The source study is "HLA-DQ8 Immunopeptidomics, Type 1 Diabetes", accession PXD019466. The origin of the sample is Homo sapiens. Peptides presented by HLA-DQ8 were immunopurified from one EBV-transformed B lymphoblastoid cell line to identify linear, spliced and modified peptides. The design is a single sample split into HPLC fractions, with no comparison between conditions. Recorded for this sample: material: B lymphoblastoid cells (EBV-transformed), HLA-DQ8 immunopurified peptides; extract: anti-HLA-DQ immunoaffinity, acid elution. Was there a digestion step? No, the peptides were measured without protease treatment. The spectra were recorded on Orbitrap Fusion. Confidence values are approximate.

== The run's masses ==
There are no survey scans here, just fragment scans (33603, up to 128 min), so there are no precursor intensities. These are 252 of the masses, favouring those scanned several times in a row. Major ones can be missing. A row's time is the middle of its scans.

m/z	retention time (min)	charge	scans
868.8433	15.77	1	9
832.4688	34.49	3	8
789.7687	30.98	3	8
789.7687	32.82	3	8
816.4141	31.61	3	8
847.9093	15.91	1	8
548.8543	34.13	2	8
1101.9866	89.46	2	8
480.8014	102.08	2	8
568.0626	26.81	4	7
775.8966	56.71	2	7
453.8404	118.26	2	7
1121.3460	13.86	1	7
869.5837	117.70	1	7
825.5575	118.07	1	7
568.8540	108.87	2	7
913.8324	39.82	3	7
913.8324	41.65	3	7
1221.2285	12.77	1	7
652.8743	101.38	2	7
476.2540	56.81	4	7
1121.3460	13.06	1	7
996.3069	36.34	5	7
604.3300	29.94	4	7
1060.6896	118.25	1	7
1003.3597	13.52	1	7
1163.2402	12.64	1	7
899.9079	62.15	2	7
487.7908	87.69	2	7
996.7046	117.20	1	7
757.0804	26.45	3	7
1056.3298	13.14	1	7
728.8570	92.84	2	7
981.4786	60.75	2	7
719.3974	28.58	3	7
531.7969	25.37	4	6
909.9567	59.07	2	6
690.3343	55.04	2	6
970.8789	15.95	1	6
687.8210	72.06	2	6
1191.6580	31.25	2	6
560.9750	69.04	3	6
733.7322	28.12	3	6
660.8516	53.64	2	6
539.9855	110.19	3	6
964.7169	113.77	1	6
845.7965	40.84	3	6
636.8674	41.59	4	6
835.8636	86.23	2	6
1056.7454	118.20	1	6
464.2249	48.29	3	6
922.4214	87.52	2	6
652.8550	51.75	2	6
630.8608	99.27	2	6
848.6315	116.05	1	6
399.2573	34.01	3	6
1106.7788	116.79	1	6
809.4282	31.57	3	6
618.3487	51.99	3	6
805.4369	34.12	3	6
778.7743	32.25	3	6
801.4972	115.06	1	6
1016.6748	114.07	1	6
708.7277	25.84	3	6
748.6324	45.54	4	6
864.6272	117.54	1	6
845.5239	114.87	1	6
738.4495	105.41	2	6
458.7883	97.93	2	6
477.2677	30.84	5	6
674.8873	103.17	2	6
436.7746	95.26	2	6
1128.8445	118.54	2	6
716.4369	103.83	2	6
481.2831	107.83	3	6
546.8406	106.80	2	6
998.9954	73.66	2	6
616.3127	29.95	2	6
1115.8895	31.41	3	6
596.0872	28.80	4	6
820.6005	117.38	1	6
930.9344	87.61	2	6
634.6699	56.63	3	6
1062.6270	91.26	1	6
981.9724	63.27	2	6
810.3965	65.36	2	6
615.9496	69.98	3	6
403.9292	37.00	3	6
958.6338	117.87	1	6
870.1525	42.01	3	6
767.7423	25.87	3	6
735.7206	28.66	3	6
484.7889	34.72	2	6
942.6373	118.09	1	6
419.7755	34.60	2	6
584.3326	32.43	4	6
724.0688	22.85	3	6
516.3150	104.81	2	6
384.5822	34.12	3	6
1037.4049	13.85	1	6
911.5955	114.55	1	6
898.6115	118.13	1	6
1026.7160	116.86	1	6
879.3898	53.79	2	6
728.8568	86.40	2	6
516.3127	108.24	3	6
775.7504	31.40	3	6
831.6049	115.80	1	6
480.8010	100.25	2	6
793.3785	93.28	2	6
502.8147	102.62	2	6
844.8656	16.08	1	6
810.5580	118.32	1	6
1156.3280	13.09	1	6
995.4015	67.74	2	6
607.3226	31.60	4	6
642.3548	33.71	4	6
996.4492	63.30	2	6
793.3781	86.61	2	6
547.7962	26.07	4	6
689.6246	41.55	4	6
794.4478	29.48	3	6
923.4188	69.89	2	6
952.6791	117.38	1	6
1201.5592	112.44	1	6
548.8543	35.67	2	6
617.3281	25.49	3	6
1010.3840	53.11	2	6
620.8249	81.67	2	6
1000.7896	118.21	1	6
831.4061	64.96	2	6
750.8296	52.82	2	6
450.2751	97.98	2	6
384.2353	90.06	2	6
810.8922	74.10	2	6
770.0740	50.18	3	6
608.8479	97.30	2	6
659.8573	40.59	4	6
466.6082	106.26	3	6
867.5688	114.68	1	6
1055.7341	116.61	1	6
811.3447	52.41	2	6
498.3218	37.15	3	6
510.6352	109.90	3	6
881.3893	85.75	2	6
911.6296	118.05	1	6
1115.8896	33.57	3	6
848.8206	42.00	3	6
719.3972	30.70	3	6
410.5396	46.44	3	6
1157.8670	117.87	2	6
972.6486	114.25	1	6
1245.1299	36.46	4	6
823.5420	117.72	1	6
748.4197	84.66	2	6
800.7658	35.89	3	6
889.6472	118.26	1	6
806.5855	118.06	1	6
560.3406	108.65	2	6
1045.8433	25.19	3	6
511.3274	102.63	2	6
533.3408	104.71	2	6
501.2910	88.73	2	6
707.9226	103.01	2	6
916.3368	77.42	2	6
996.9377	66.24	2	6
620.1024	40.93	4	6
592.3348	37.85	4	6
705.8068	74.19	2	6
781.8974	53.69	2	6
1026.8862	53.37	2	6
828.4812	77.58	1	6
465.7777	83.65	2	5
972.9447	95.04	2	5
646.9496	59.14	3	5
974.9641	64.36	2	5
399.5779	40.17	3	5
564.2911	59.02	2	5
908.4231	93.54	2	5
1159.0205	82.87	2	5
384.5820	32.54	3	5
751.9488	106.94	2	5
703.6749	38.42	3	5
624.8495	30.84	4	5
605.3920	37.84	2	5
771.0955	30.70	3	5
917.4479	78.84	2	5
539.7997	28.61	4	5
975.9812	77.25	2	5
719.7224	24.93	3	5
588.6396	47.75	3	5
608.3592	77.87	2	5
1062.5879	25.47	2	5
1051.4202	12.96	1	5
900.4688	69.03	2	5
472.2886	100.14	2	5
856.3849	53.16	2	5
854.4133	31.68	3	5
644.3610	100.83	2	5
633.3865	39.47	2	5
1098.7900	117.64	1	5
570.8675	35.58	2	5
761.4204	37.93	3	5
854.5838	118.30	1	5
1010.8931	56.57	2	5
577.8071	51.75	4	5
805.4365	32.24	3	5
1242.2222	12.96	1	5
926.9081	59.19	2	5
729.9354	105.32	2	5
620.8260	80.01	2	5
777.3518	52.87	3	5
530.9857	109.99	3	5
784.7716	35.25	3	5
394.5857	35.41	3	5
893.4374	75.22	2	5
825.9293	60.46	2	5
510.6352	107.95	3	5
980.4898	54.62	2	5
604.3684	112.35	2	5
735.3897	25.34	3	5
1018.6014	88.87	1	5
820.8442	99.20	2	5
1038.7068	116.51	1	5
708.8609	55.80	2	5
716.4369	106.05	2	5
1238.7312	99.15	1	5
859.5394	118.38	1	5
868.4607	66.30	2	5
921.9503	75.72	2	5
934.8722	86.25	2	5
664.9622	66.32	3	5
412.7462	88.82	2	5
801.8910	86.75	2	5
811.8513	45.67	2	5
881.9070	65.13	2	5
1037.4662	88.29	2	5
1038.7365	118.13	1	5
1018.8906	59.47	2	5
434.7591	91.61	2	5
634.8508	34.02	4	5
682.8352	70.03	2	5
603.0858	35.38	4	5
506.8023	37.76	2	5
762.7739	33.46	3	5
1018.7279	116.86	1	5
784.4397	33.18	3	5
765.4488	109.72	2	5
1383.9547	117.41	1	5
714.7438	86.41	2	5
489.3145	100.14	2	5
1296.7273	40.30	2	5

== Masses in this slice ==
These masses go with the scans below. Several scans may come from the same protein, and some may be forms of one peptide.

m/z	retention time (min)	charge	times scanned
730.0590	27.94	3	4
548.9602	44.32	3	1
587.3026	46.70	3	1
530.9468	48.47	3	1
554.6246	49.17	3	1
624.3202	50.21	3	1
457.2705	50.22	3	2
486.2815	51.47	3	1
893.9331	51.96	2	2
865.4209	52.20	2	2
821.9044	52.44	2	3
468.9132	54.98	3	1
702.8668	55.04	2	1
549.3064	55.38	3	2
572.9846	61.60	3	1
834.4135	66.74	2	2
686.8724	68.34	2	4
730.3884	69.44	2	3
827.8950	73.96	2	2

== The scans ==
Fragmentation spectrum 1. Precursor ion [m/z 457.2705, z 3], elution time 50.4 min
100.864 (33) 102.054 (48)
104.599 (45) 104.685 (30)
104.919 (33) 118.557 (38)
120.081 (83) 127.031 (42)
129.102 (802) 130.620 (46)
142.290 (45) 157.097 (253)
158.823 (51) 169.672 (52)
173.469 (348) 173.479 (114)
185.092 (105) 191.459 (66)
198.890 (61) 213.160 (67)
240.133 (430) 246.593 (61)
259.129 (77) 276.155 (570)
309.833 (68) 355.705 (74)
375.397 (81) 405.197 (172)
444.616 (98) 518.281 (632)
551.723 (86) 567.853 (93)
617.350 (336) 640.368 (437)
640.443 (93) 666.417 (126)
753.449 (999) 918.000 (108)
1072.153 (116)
Sequence: SPLKVDLVLEKE
Chance of being right: 0.99
Fragment annotation: 102.05 E immonium, 157.10 a2, 185.09 b2, 213.16 internal LV, 259.13 y2-NH3, 276.16 y2, 405.20 y3, 518.28 y4, 617.35 y5, 640.37 b6, 666.42 internal PLKVDL, 753.45 b7

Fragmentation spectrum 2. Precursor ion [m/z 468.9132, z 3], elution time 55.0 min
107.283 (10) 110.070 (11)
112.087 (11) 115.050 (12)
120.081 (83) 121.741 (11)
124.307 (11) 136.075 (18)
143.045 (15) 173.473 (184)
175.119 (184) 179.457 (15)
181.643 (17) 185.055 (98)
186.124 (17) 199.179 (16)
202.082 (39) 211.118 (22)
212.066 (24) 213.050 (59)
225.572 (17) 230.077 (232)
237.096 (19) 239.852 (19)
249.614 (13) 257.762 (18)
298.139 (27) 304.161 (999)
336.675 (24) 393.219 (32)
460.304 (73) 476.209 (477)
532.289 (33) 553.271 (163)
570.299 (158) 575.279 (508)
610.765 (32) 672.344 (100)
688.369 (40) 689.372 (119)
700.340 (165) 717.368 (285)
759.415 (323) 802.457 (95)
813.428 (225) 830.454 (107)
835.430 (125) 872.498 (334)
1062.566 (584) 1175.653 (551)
Sequence: DNIARFIVGDER
Chance of being right: 0.99
Fragment annotation: 112.09 R-NH3 immonium, 120.08 F immonium, 175.12 y1, 202.08 a2, 212.07 b2-H2O, 213.05 b2-NH3, 230.08 b2, 304.16 y2, 476.21 y4, 553.27 b5-NH3, 570.30 b5, 575.28 y5, 689.37 a6, 700.34 b6-NH3, 717.37 b6, 802.46 a7, 813.43 b7-NH3, 830.45 b7, 835.43 y7, 1062.57 y9, 1175.65 y10

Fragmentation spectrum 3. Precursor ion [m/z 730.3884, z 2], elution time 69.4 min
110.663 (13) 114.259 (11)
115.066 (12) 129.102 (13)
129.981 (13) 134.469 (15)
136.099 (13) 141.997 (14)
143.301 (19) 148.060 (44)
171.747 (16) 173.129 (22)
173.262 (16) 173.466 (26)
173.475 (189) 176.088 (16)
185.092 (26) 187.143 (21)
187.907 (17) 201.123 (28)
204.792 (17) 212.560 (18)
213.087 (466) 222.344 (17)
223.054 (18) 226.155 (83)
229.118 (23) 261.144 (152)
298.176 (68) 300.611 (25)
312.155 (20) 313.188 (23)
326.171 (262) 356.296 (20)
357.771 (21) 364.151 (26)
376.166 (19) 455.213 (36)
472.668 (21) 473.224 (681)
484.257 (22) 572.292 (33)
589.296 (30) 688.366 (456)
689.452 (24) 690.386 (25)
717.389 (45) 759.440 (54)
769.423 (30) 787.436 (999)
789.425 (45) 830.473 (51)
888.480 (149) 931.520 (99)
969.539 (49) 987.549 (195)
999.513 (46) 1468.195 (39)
Sequence: SLPKSEFVVPDLE
Chance of being right: 0.99
Fragment annotation: 148.06 y1, 173.13 a2, 201.12 b2, 261.14 y2, 298.18 b3, 312.16 internal VPD, 313.19 internal PKS, 326.17 internal PDL, 364.15 internal SEF, 455.21 y4-H2O, 473.22 y4, 572.29 y5, 589.30 internal PKSEF, 688.37 internal PKSEFV, 888.48 b8, 969.54 b9-H2O, 987.55 b9

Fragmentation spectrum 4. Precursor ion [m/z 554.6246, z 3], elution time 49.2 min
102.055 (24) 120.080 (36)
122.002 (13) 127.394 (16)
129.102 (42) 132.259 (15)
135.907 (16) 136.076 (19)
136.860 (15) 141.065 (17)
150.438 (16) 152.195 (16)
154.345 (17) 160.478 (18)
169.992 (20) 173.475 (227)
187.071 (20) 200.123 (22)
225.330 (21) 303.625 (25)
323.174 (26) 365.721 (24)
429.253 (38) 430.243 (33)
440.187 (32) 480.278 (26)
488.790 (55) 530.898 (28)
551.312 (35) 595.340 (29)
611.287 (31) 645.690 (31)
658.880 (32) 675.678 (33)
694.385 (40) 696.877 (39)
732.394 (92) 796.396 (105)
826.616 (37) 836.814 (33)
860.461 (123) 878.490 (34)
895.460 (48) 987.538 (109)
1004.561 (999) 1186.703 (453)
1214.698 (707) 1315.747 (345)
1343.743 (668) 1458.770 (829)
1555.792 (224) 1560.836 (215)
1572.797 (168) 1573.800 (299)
Sequence: SSRGTRLVFPLEDNA
Chance of being right: 0.90
Fragment annotation: 102.06 E immonium, 120.08 F immonium, 187.07 y2-NH3, 323.17 b6++, 429.25 b8++, 551.31 b10++, 987.54 b9-NH3, 1004.56 b9, 1186.70 a11, 1214.70 b11, 1315.75 a12, 1343.74 b12, 1458.77 b13, 1555.79 b14-NH3, 1572.80 b14, 1573.80 b14 M+1

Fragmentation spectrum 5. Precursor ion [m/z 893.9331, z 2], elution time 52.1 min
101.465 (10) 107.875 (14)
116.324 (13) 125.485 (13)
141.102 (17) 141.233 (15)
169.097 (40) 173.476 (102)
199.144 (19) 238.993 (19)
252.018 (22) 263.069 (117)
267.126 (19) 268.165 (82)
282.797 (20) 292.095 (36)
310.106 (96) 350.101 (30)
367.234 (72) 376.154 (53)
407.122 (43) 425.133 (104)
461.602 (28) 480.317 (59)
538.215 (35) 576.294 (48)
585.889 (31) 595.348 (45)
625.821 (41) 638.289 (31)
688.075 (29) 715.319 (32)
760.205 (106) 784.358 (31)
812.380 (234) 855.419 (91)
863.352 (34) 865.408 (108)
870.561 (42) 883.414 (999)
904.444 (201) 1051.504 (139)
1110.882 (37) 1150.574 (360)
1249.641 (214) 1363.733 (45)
Sequence: APKGDEEGVPAVVIDM[Oxidation]SG
Chance of being right: 0.90
Fragment annotation: 141.10 a2, 169.10 b2, 199.14 internal VV, 263.07 internal DM[Oxidation], 268.17 internal VPA, 292.10 y3-H2O, 310.11 y3, 350.10 internal DM[Oxidation]S, 367.23 internal VPAV, 376.15 internal IDM[Oxidation], 407.12 y4-H2O, 425.13 y4, 480.32 internal PAVVI, 538.22 y5, 595.35 internal PAVVID, 855.42 a9, 865.41 b9-H2O, 883.41 b9, 904.44 y9, 1051.50 b11, 1150.57 b12, 1249.64 b13

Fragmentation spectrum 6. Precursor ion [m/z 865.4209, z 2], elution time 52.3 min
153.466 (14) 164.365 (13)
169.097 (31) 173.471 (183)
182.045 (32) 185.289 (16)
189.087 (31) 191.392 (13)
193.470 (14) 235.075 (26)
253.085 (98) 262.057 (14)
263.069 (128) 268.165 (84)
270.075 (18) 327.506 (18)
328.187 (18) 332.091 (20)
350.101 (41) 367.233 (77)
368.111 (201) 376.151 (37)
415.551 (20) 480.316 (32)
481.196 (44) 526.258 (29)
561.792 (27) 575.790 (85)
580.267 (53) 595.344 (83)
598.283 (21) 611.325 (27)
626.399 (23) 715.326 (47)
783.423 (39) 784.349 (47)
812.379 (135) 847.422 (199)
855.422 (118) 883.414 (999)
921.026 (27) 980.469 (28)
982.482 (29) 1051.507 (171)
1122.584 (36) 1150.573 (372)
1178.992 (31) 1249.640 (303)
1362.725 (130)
Relative to scan 5, this peptide measures about 57.02 Da lighter. Shared peaks include that scan's b2, b9, b11, b12 and b13. Shifted by that mass: scan 5's y3 to 253.09 (y2 here), y4 to 368.11 (y3 here), y5 to 481.20 (y4 here), y9 to 847.42 (y8 here).
Sequence: APKGDEEGVPAVVIDM[Oxidation]S
Chance of being right: 0.99
Fragment annotation: 169.10 b2, 189.09 y2-CH4SO, 235.08 y2-H2O, 253.09 y2, 263.07 internal DM[Oxidation], 268.17 internal VPA, 328.19 internal VID, 350.10 y3-H2O, 367.23 internal VPAV, 368.11 y3, 376.15 internal IDM[Oxidation], 480.32 internal PAVVI, 481.20 y4, 526.26 b11++, 575.79 b12++, 580.27 y5, 595.34 internal PAVVID, 598.28 b6, 783.42 y8-CH4SO, 784.35 b8, 847.42 y8, 855.42 a9, 883.41 b9, 980.47 b10, 1051.51 b11, 1122.58 a12, 1150.57 b12, 1249.64 b13, 1362.73 b14

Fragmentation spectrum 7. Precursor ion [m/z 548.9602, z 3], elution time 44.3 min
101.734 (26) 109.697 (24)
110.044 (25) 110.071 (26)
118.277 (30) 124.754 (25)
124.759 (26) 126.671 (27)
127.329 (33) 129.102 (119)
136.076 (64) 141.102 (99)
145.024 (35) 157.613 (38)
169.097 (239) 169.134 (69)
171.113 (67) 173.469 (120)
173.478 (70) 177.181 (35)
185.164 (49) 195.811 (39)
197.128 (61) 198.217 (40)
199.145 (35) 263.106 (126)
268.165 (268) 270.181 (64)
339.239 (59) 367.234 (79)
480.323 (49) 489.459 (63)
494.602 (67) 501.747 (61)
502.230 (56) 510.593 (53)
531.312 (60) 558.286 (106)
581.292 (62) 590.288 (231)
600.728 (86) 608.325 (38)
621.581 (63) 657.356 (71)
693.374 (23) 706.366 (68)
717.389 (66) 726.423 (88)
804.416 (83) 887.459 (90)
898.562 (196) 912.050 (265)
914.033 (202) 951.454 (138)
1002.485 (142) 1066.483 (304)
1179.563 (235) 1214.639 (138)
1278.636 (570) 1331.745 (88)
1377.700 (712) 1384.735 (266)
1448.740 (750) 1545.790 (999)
Sequence: VPAVVIDM[Oxidation]SGLREKD
Chance of being right: 0.99
Fragment annotation: 141.10 internal PA-CO, 169.10 internal PA, 169.13 a2, 171.11 internal AV, 197.13 b2, 199.15 internal VV, 268.17 b3, 270.18 internal AVV, 339.24 a4, 367.23 b4, 558.29 y10-CH4SO++, 590.29 y10++, 717.39 y6, 804.42 y7, 887.46 y8-CH4SO, 951.45 y8, 1002.49 y9-CH4SO, 1066.48 y9, 1179.56 y10, 1214.64 y11-CH4SO, 1278.64 y11, 1377.70 y12, 1384.74 y13-CH4SO, 1448.74 y13, 1545.79 y14

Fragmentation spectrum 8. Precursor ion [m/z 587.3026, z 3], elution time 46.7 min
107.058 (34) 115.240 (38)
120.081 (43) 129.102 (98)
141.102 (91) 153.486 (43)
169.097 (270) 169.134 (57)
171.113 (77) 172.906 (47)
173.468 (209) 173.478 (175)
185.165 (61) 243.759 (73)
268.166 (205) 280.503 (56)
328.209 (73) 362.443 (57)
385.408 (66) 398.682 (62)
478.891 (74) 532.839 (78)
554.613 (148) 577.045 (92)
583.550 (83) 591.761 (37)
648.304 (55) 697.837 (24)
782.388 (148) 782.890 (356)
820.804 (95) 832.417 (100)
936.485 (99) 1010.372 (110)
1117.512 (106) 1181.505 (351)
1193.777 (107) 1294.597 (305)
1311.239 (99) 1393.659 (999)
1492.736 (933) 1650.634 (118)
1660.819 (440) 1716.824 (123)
Relative to scan 7, the neutral mass is about 115.03 Da heavier. The peaks in common include that scan's b3. Moved by the same mass: scan 7's y6 to 832.42 (y7 here), y9 to 1181.51 (y10 here), y10 to 1294.60 (y11 here), y11 to 1393.66 (y12 here), y12 to 1492.74 (y13 here).
Sequence: VPAVVIDM[Oxidation]SGLREKDD
Chance of being right: 0.90
Fragment annotation: 141.10 internal PA-CO, 169.10 internal PA, 169.13 a2, 171.11 internal AV, 268.17 b3, 782.39 y14++, 832.42 y7, 1117.51 y10-CH4SO, 1181.51 y10, 1294.60 y11, 1393.66 y12, 1492.74 y13, 1660.82 y15

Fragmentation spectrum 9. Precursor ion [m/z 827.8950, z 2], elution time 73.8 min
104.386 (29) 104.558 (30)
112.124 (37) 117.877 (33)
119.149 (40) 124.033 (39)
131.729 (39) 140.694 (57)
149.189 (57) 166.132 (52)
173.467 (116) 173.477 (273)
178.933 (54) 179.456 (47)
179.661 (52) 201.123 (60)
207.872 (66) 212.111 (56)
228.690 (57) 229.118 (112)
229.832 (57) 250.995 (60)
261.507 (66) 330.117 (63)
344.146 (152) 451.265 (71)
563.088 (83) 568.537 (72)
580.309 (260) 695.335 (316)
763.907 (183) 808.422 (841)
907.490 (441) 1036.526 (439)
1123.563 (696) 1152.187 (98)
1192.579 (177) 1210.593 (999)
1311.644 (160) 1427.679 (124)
Sequence: IDDTSSEVLDELYR
Chance of being right: 0.99
Fragment annotation: 201.12 a2, 229.12 b2, 344.15 b3, 451.27 y3, 580.31 y4, 695.34 y5, 808.42 y6, 907.49 y7, 1036.53 y8, 1123.56 y9, 1192.58 y10-H2O, 1210.59 y10, 1311.64 y11

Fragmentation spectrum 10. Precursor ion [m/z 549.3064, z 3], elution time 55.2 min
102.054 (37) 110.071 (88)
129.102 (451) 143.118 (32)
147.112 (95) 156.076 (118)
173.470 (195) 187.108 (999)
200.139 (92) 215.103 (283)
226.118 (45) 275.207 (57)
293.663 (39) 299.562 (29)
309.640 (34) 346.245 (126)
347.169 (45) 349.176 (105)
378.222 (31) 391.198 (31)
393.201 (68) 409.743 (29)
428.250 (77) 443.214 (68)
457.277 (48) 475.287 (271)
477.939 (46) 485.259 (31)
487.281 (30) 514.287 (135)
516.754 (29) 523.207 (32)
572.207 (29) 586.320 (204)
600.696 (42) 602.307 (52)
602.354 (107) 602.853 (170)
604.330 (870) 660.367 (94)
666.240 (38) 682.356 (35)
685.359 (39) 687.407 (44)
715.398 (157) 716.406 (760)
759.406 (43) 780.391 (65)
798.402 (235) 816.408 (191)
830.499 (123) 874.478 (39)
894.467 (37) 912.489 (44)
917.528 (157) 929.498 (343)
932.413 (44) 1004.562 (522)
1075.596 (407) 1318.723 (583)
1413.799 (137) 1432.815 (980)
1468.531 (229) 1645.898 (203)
Sequence: DVLDKASSLIEEAKK
Chance of being right: 0.99
Fragment annotation: 102.05 E immonium, 129.10 y1-H2O, 147.11 y1, 187.11 a2, 200.14 internal KA, 215.10 b2, 275.21 y2, 293.66 y5-H2O++, 346.25 y3, 428.25 internal LDKA, 443.21 b4, 457.28 y4-H2O, 475.29 y4, 477.94 y13+++, 485.26 internal LIEE, 586.32 b11++, 602.35 y11++, 604.33 y5, 716.41 y13++, 798.40 b8-H2O, 816.41 b8, 830.50 y7, 917.53 y8, 929.50 b9, 1004.56 y9, 1075.60 y10, 1318.72 y12, 1413.80 y13-H2O, 1645.90 p

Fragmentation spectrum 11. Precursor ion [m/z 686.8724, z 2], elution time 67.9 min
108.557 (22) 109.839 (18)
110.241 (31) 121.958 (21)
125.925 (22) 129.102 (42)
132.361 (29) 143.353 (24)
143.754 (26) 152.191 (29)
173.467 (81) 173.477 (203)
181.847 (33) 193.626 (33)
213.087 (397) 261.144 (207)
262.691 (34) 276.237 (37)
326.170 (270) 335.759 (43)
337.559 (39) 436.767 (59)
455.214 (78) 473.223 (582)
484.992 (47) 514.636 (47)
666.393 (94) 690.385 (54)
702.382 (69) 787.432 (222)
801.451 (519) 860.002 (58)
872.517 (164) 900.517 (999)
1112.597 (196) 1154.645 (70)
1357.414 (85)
Relative to scan 3, the neutral mass is about 87.03 Da lighter. Shared peaks include scan 3's y2 and y4. Moved by the same mass: scan 3's b8 to 801.45 (b7 here), b9 to 900.52 (b8 here).
Sequence: LPKSEFVVPDLE
Chance of being right: 0.90
Fragment annotation: 213.09 internal PD, 261.14 y2, 326.17 internal PDL, 455.21 y4-H2O, 473.22 y4, 702.38 b6, 801.45 b7, 872.52 a8, 900.52 b8, 1112.60 b10

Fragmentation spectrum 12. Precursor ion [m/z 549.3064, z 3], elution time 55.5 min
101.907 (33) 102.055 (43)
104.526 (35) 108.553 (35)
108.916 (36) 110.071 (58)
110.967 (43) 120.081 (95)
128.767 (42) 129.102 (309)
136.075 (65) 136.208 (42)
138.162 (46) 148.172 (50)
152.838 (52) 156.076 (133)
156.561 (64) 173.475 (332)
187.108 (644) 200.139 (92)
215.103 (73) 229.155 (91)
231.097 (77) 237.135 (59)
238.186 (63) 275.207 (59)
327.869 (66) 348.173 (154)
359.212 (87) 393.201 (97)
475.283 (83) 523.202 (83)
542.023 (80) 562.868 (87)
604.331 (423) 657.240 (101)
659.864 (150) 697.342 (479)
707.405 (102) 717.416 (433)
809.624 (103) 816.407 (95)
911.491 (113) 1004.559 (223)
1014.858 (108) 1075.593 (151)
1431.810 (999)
Same precursor as scan 10 and at about the same time. Recurring here: scan 10's b2, b8, y2, y4, y5, y9 and y10.
Sequence: DVLDKASSLIEEAKK
Chance of being right: 0.99
Fragment annotation: 102.06 E immonium, 129.10 y1-H2O, 187.11 a2, 200.14 internal KA, 215.10 b2, 275.21 y2, 359.21 y6++, 475.28 y4, 604.33 y5, 659.86 y12++, 707.41 y13-H2O++, 717.42 y6, 816.41 b8, 911.49 b9-H2O, 1004.56 y9, 1075.59 y10, 1431.81 y13

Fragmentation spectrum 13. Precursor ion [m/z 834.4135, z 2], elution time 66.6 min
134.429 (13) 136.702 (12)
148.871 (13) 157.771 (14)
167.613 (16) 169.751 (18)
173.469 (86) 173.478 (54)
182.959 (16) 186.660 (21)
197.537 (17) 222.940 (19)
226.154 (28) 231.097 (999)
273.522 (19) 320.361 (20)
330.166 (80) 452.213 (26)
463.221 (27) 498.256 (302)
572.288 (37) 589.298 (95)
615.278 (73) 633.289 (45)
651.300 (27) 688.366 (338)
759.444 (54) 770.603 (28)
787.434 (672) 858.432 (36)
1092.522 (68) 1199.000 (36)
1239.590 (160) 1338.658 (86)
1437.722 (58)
Sequence: EGTYSLPKSEFVVPD
Chance of being right: 0.90
Fragment annotation: 226.15 internal PK, 231.10 y2, 330.17 y3, 463.22 internal SEFV, 589.30 internal PKSEF, 633.29 b6-H2O, 651.30 b6, 688.37 internal PKSEFV, 858.43 b8-H2O, 1092.52 b10, 1239.59 b11, 1338.66 b12, 1437.72 b13

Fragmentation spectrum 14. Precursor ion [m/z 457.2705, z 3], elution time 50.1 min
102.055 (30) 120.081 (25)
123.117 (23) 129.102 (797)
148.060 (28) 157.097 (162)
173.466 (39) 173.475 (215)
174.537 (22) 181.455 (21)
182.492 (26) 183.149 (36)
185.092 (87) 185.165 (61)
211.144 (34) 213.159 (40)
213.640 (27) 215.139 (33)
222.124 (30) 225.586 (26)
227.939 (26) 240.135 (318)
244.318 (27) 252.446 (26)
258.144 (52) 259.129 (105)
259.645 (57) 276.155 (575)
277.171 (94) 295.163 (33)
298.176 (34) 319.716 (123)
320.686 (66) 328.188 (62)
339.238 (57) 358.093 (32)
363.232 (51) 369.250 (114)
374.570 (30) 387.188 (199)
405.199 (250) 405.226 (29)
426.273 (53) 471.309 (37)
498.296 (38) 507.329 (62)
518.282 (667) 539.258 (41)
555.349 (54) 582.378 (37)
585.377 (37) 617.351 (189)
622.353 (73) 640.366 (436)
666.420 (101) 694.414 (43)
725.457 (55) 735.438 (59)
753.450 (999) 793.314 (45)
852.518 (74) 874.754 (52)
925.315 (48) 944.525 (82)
The same precursor as scan 1 and at about the same time. Shared peaks include scan 1's b2, b6, b7, y2, y3, y4 and y5.
Sequence: SPLKVDLVLEKE
Chance of being right: 0.99
Fragment annotation: 102.06 E immonium, 148.06 y1, 157.10 a2, 183.15 internal PL-CO, 185.09 b2, 185.17 internal LV-CO, 211.14 internal PL, 213.16 internal LV, 213.64 b4++, 258.14 y2-H2O, 259.13 y2-NH3, 259.65 y4++, 276.16 y2, 298.18 b3, 320.69 b6++, 328.19 internal VDL, 339.24 internal PLK, 387.19 y3-H2O, 405.20 y3, 426.27 b4, 507.33 b5-H2O, 518.28 y4, 617.35 y5, 622.35 b6-H2O, 640.37 b6, 666.42 internal PLKVDL, 725.46 a7, 735.44 b7-H2O, 753.45 b7, 852.52 b8, 944.53 y8

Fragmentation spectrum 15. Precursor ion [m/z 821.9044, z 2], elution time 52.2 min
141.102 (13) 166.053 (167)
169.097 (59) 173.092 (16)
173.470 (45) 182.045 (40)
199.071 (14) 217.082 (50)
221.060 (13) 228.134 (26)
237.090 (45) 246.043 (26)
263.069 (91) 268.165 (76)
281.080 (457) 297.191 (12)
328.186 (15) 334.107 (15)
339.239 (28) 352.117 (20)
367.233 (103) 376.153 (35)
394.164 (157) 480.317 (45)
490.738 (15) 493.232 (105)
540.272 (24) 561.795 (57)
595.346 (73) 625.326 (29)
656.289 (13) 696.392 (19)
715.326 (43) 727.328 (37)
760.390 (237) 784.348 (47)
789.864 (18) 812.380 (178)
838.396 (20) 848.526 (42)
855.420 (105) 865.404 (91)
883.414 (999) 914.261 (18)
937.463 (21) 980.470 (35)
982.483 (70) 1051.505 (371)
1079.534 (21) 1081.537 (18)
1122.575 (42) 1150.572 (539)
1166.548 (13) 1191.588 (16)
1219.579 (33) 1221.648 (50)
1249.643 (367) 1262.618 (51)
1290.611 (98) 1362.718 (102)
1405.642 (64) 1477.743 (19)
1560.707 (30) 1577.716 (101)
Against scan 6, the neutral mass is about 87.03 Da lighter. Shared peaks include that scan's b2, b8, b9, b10, b11, b12, b13 and b14. Moved by the same mass: that scan's y2 to 166.05 (y1 here), y3 to 281.08 (y2 here), y4 to 394.16 (y3 here), y5 to 493.23 (y4 here), y8 to 760.39 (y7 here).
Sequence: APKGDEEGVPAVVIDM[Oxidation]
Chance of being right: 0.99
Fragment annotation: 141.10 a2, 166.05 y1, 169.10 b2, 217.08 y2-CH4SO, 263.07 y2-H2O, 268.17 internal VPA, 281.08 y2, 297.19 b3, 328.19 internal VID, 367.23 internal VPAV, 376.15 y3-H2O, 394.16 y3, 480.32 internal PAVVI, 490.74 b10++, 493.23 y4, 595.35 internal PAVVID, 625.33 b13++, 656.29 internal PKGDEE, 696.39 y7-CH4SO, 727.33 b7, 760.39 y7, 784.35 b8, 855.42 a9, 865.40 b9-H2O, 883.41 b9, 980.47 b10, 1051.51 b11, 1122.58 a12, 1150.57 b12, 1221.65 a13, 1249.64 b13, 1362.72 b14, 1477.74 b15

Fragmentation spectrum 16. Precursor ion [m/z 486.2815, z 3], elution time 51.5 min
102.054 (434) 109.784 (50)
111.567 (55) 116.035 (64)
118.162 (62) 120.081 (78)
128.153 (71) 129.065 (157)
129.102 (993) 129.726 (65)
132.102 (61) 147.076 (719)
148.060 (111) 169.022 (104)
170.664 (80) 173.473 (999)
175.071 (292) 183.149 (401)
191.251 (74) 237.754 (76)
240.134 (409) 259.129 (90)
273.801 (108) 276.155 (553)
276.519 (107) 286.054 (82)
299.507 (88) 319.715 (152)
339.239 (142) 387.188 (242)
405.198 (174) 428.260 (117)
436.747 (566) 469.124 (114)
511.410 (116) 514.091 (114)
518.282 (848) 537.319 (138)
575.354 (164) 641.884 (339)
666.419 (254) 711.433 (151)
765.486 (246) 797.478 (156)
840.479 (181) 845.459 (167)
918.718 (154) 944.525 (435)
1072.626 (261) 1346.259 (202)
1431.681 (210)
Against scan 1, the neutral mass is about 87.03 Da heavier. Shared peaks include scan 1's y2, y3 and y4. Shifted by that mass: scan 1's b7 to 840.48 (b8 here).
Sequence: SSPLKVDLVLEKE
Chance of being right: 0.99
Fragment annotation: 102.05 E immonium, 147.08 a2, 148.06 y1, 175.07 b2, 259.13 y2-NH3, 276.16 y2, 339.24 internal PLK, 387.19 y3-H2O, 405.20 y3, 428.26 y11+++, 518.28 y4, 641.88 y11++, 666.42 internal PLKVDL, 840.48 b8, 845.46 y7, 944.53 y8, 1072.63 y9

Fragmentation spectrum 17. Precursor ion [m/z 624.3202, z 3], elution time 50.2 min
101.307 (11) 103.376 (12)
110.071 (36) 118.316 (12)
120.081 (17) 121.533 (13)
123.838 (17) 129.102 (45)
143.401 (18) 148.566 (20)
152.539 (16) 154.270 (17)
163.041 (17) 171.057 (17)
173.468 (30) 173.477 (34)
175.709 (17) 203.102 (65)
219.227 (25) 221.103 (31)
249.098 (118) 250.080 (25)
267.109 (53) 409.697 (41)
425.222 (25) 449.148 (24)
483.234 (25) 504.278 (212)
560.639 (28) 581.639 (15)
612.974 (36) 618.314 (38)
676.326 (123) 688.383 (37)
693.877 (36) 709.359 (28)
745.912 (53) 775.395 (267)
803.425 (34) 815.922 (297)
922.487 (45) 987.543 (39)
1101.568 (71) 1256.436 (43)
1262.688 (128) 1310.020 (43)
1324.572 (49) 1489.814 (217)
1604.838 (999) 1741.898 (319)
Sequence: EHDNIARFIVGDERVT
Chance of being right: 0.99
Fragment annotation: 110.07 H immonium, 120.08 F immonium, 249.10 b2-H2O, 267.11 b2, 409.70 b7-H2O++, 483.23 b8-H2O++, 504.28 y4, 618.31 p-H2O+++, 676.33 y6, 688.38 y12++, 775.40 y7, 1262.69 y11, 1489.81 y13, 1604.84 y14, 1741.90 y15

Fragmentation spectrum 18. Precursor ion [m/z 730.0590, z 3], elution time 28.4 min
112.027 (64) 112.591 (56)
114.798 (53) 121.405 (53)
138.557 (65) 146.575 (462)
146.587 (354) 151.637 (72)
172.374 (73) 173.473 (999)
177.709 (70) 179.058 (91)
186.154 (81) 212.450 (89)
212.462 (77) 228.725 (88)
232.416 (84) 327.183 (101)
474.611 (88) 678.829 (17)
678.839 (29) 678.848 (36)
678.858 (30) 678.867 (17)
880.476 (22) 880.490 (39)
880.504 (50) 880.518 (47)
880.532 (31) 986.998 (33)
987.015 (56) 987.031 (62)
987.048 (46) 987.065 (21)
Sequence: no reliable match

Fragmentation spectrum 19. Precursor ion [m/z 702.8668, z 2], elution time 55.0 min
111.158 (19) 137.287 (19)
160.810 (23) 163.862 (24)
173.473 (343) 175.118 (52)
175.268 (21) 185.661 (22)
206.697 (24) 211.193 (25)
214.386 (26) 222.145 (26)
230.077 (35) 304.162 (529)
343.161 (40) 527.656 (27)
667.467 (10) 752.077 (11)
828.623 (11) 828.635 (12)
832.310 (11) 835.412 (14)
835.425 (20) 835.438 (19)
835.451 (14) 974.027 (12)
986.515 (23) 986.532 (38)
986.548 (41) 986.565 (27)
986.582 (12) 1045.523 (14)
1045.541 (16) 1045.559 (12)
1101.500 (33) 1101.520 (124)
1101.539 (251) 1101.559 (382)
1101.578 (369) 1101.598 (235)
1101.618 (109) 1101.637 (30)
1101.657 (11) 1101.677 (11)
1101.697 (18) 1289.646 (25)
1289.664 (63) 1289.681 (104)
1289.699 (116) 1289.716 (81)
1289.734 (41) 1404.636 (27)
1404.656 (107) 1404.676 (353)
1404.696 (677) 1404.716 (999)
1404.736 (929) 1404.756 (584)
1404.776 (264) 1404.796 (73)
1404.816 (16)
The same neutral mass as scan 2, at another charge and at about the same time. Shared peaks include that scan's b2, y1, y2 and y7.
Sequence: DNIARFIVGDER
Chance of being right: 0.99
Fragment annotation: 175.12 y1, 230.08 b2, 304.16 y2, 343.16 b3, 835.43 y7, 986.55 b9, 1045.54 y9-NH3, 1101.58 b10, 1289.70 y11, 1404.72 p

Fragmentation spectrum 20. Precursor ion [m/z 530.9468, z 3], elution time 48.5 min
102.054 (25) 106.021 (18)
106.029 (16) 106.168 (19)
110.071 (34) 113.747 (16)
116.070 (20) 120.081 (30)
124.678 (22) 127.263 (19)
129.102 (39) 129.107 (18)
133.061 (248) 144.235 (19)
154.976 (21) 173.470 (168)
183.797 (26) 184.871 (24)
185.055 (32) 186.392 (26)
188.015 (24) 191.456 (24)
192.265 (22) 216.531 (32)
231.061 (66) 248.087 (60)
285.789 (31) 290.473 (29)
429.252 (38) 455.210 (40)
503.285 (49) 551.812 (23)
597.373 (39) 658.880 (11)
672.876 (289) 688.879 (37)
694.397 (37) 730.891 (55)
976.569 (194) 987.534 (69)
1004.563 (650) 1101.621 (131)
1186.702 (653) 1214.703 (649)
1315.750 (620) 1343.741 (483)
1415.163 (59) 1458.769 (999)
Against scan 4, this peptide measures about 71.03 Da lighter. Shared peaks include scan 4's b8++, b9, b11, b12 and b13.
Sequence: SSRGTRLVFPLEDN
Chance of being right: 0.90
Fragment annotation: 102.05 E immonium, 120.08 F immonium, 133.06 y1, 231.06 y2-NH3, 248.09 y2, 429.25 b8++, 455.21 internal PLED, 976.57 a9, 987.53 b9-NH3, 1004.56 b9, 1101.62 b10, 1186.70 a11, 1214.70 b11, 1315.75 a12, 1343.74 b12, 1458.77 b13

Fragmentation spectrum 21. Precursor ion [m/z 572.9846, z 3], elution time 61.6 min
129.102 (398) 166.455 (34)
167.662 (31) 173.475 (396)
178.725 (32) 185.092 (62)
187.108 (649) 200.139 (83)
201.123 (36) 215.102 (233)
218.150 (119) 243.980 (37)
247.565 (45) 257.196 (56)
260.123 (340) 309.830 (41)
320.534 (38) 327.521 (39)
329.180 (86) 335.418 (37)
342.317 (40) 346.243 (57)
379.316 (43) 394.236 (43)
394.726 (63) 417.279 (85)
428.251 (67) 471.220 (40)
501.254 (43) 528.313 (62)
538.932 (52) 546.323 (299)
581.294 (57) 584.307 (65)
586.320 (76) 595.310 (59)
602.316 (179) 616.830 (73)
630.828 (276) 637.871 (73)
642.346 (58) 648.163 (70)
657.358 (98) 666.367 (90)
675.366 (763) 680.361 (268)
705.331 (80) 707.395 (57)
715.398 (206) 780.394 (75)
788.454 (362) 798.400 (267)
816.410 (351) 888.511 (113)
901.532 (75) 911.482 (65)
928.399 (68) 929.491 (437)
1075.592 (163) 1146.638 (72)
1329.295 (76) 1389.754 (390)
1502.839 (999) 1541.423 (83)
Compared with scan 10, the neutral mass is about 71.03 Da heavier. The peaks in common include scan 10's b2, b8, b9 and b11++. Moved by the same mass: scan 10's y1 to 218.15 (y2 here), y2 to 346.24 (y3 here), y3 to 417.28 (y4 here), y4 to 546.32 (y5 here), y5 to 675.37 (y6 here).
Sequence: DVLDKASSLIEEAKKA
Chance of being right: 0.99
Fragment annotation: 187.11 a2, 200.14 y2-H2O, 201.12 y2-NH3, 215.10 b2, 218.15 y2, 257.20 internal KK, 329.18 y6-H2O++, 346.24 y3, 394.73 y7++, 417.28 y4, 428.25 internal LDKA, 528.31 y5-H2O, 546.32 y5, 586.32 b11++, 637.87 y12++, 642.35 b6, 657.36 y6-H2O, 675.37 y6, 788.45 y7, 798.40 b8-H2O, 816.41 b8, 901.53 y8, 911.48 b9-H2O, 929.49 b9, 1075.59 y10, 1146.64 y11, 1389.75 y13, 1502.84 y14

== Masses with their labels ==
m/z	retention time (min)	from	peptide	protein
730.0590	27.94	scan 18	not assigned	-
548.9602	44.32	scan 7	VPAVVIDM[Oxidation]SGLREKD	LCP1
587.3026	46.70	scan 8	VPAVVIDM[Oxidation]SGLREKDD	LCP1
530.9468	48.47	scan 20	SSRGTRLVFPLEDN	SLC9A7
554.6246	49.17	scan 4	SSRGTRLVFPLEDNA	SLC9A7
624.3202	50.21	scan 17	EHDNIARFIVGDERVT	BMPR2
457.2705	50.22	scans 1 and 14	SPLKVDLVLEKE	GM2A
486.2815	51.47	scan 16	SSPLKVDLVLEKE	GM2A
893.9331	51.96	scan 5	APKGDEEGVPAVVIDM[Oxidation]SG	LCP1
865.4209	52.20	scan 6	APKGDEEGVPAVVIDM[Oxidation]S	LCP1
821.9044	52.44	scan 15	APKGDEEGVPAVVIDM[Oxidation]	LCP1
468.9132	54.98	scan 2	DNIARFIVGDER	BMPR2
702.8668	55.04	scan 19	DNIARFIVGDER	BMPR2
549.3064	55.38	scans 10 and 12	DVLDKASSLIEEAKK	TLN1
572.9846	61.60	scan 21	DVLDKASSLIEEAKKA	TLN1
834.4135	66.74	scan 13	EGTYSLPKSEFVVPD	GM2A
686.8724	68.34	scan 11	LPKSEFVVPDLE	GM2A
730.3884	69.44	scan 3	SLPKSEFVVPDLE	GM2A
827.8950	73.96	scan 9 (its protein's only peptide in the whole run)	IDDTSSEVLDELYR	TNFAIP8 (rests on one peptide)

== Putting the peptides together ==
- Scans 1, 3, 11, 13, 14 and 16: 5 peptides of Ganglioside GM2 activator (GM2A, P17900). These scans cover residues 77-89 and 142-158 of its 193 residues.
- Scans 2, 17 and 19: 2 peptides of Bone morphogenetic protein receptor type-2 (BMPR2, Q13873). These scans cover residues 253-268 of its 1038 residues.
- Scans 4 and 20: 2 peptides of Sodium/hydrogen exchanger 7 (SLC9A7, Q96T83). These scans cover residues 711-725 of its 725 residues.
- Scans 5, 6, 7, 8 and 15: 5 peptides of Plastin-2 (LCP1, P13796). These scans cover residues 307-330 of its 627 residues.
- Scans 10, 12 and 21: 2 peptides of Talin-1 (TLN1, Q9Y490). These scans cover residues 1157-1172 of its 2541 residues.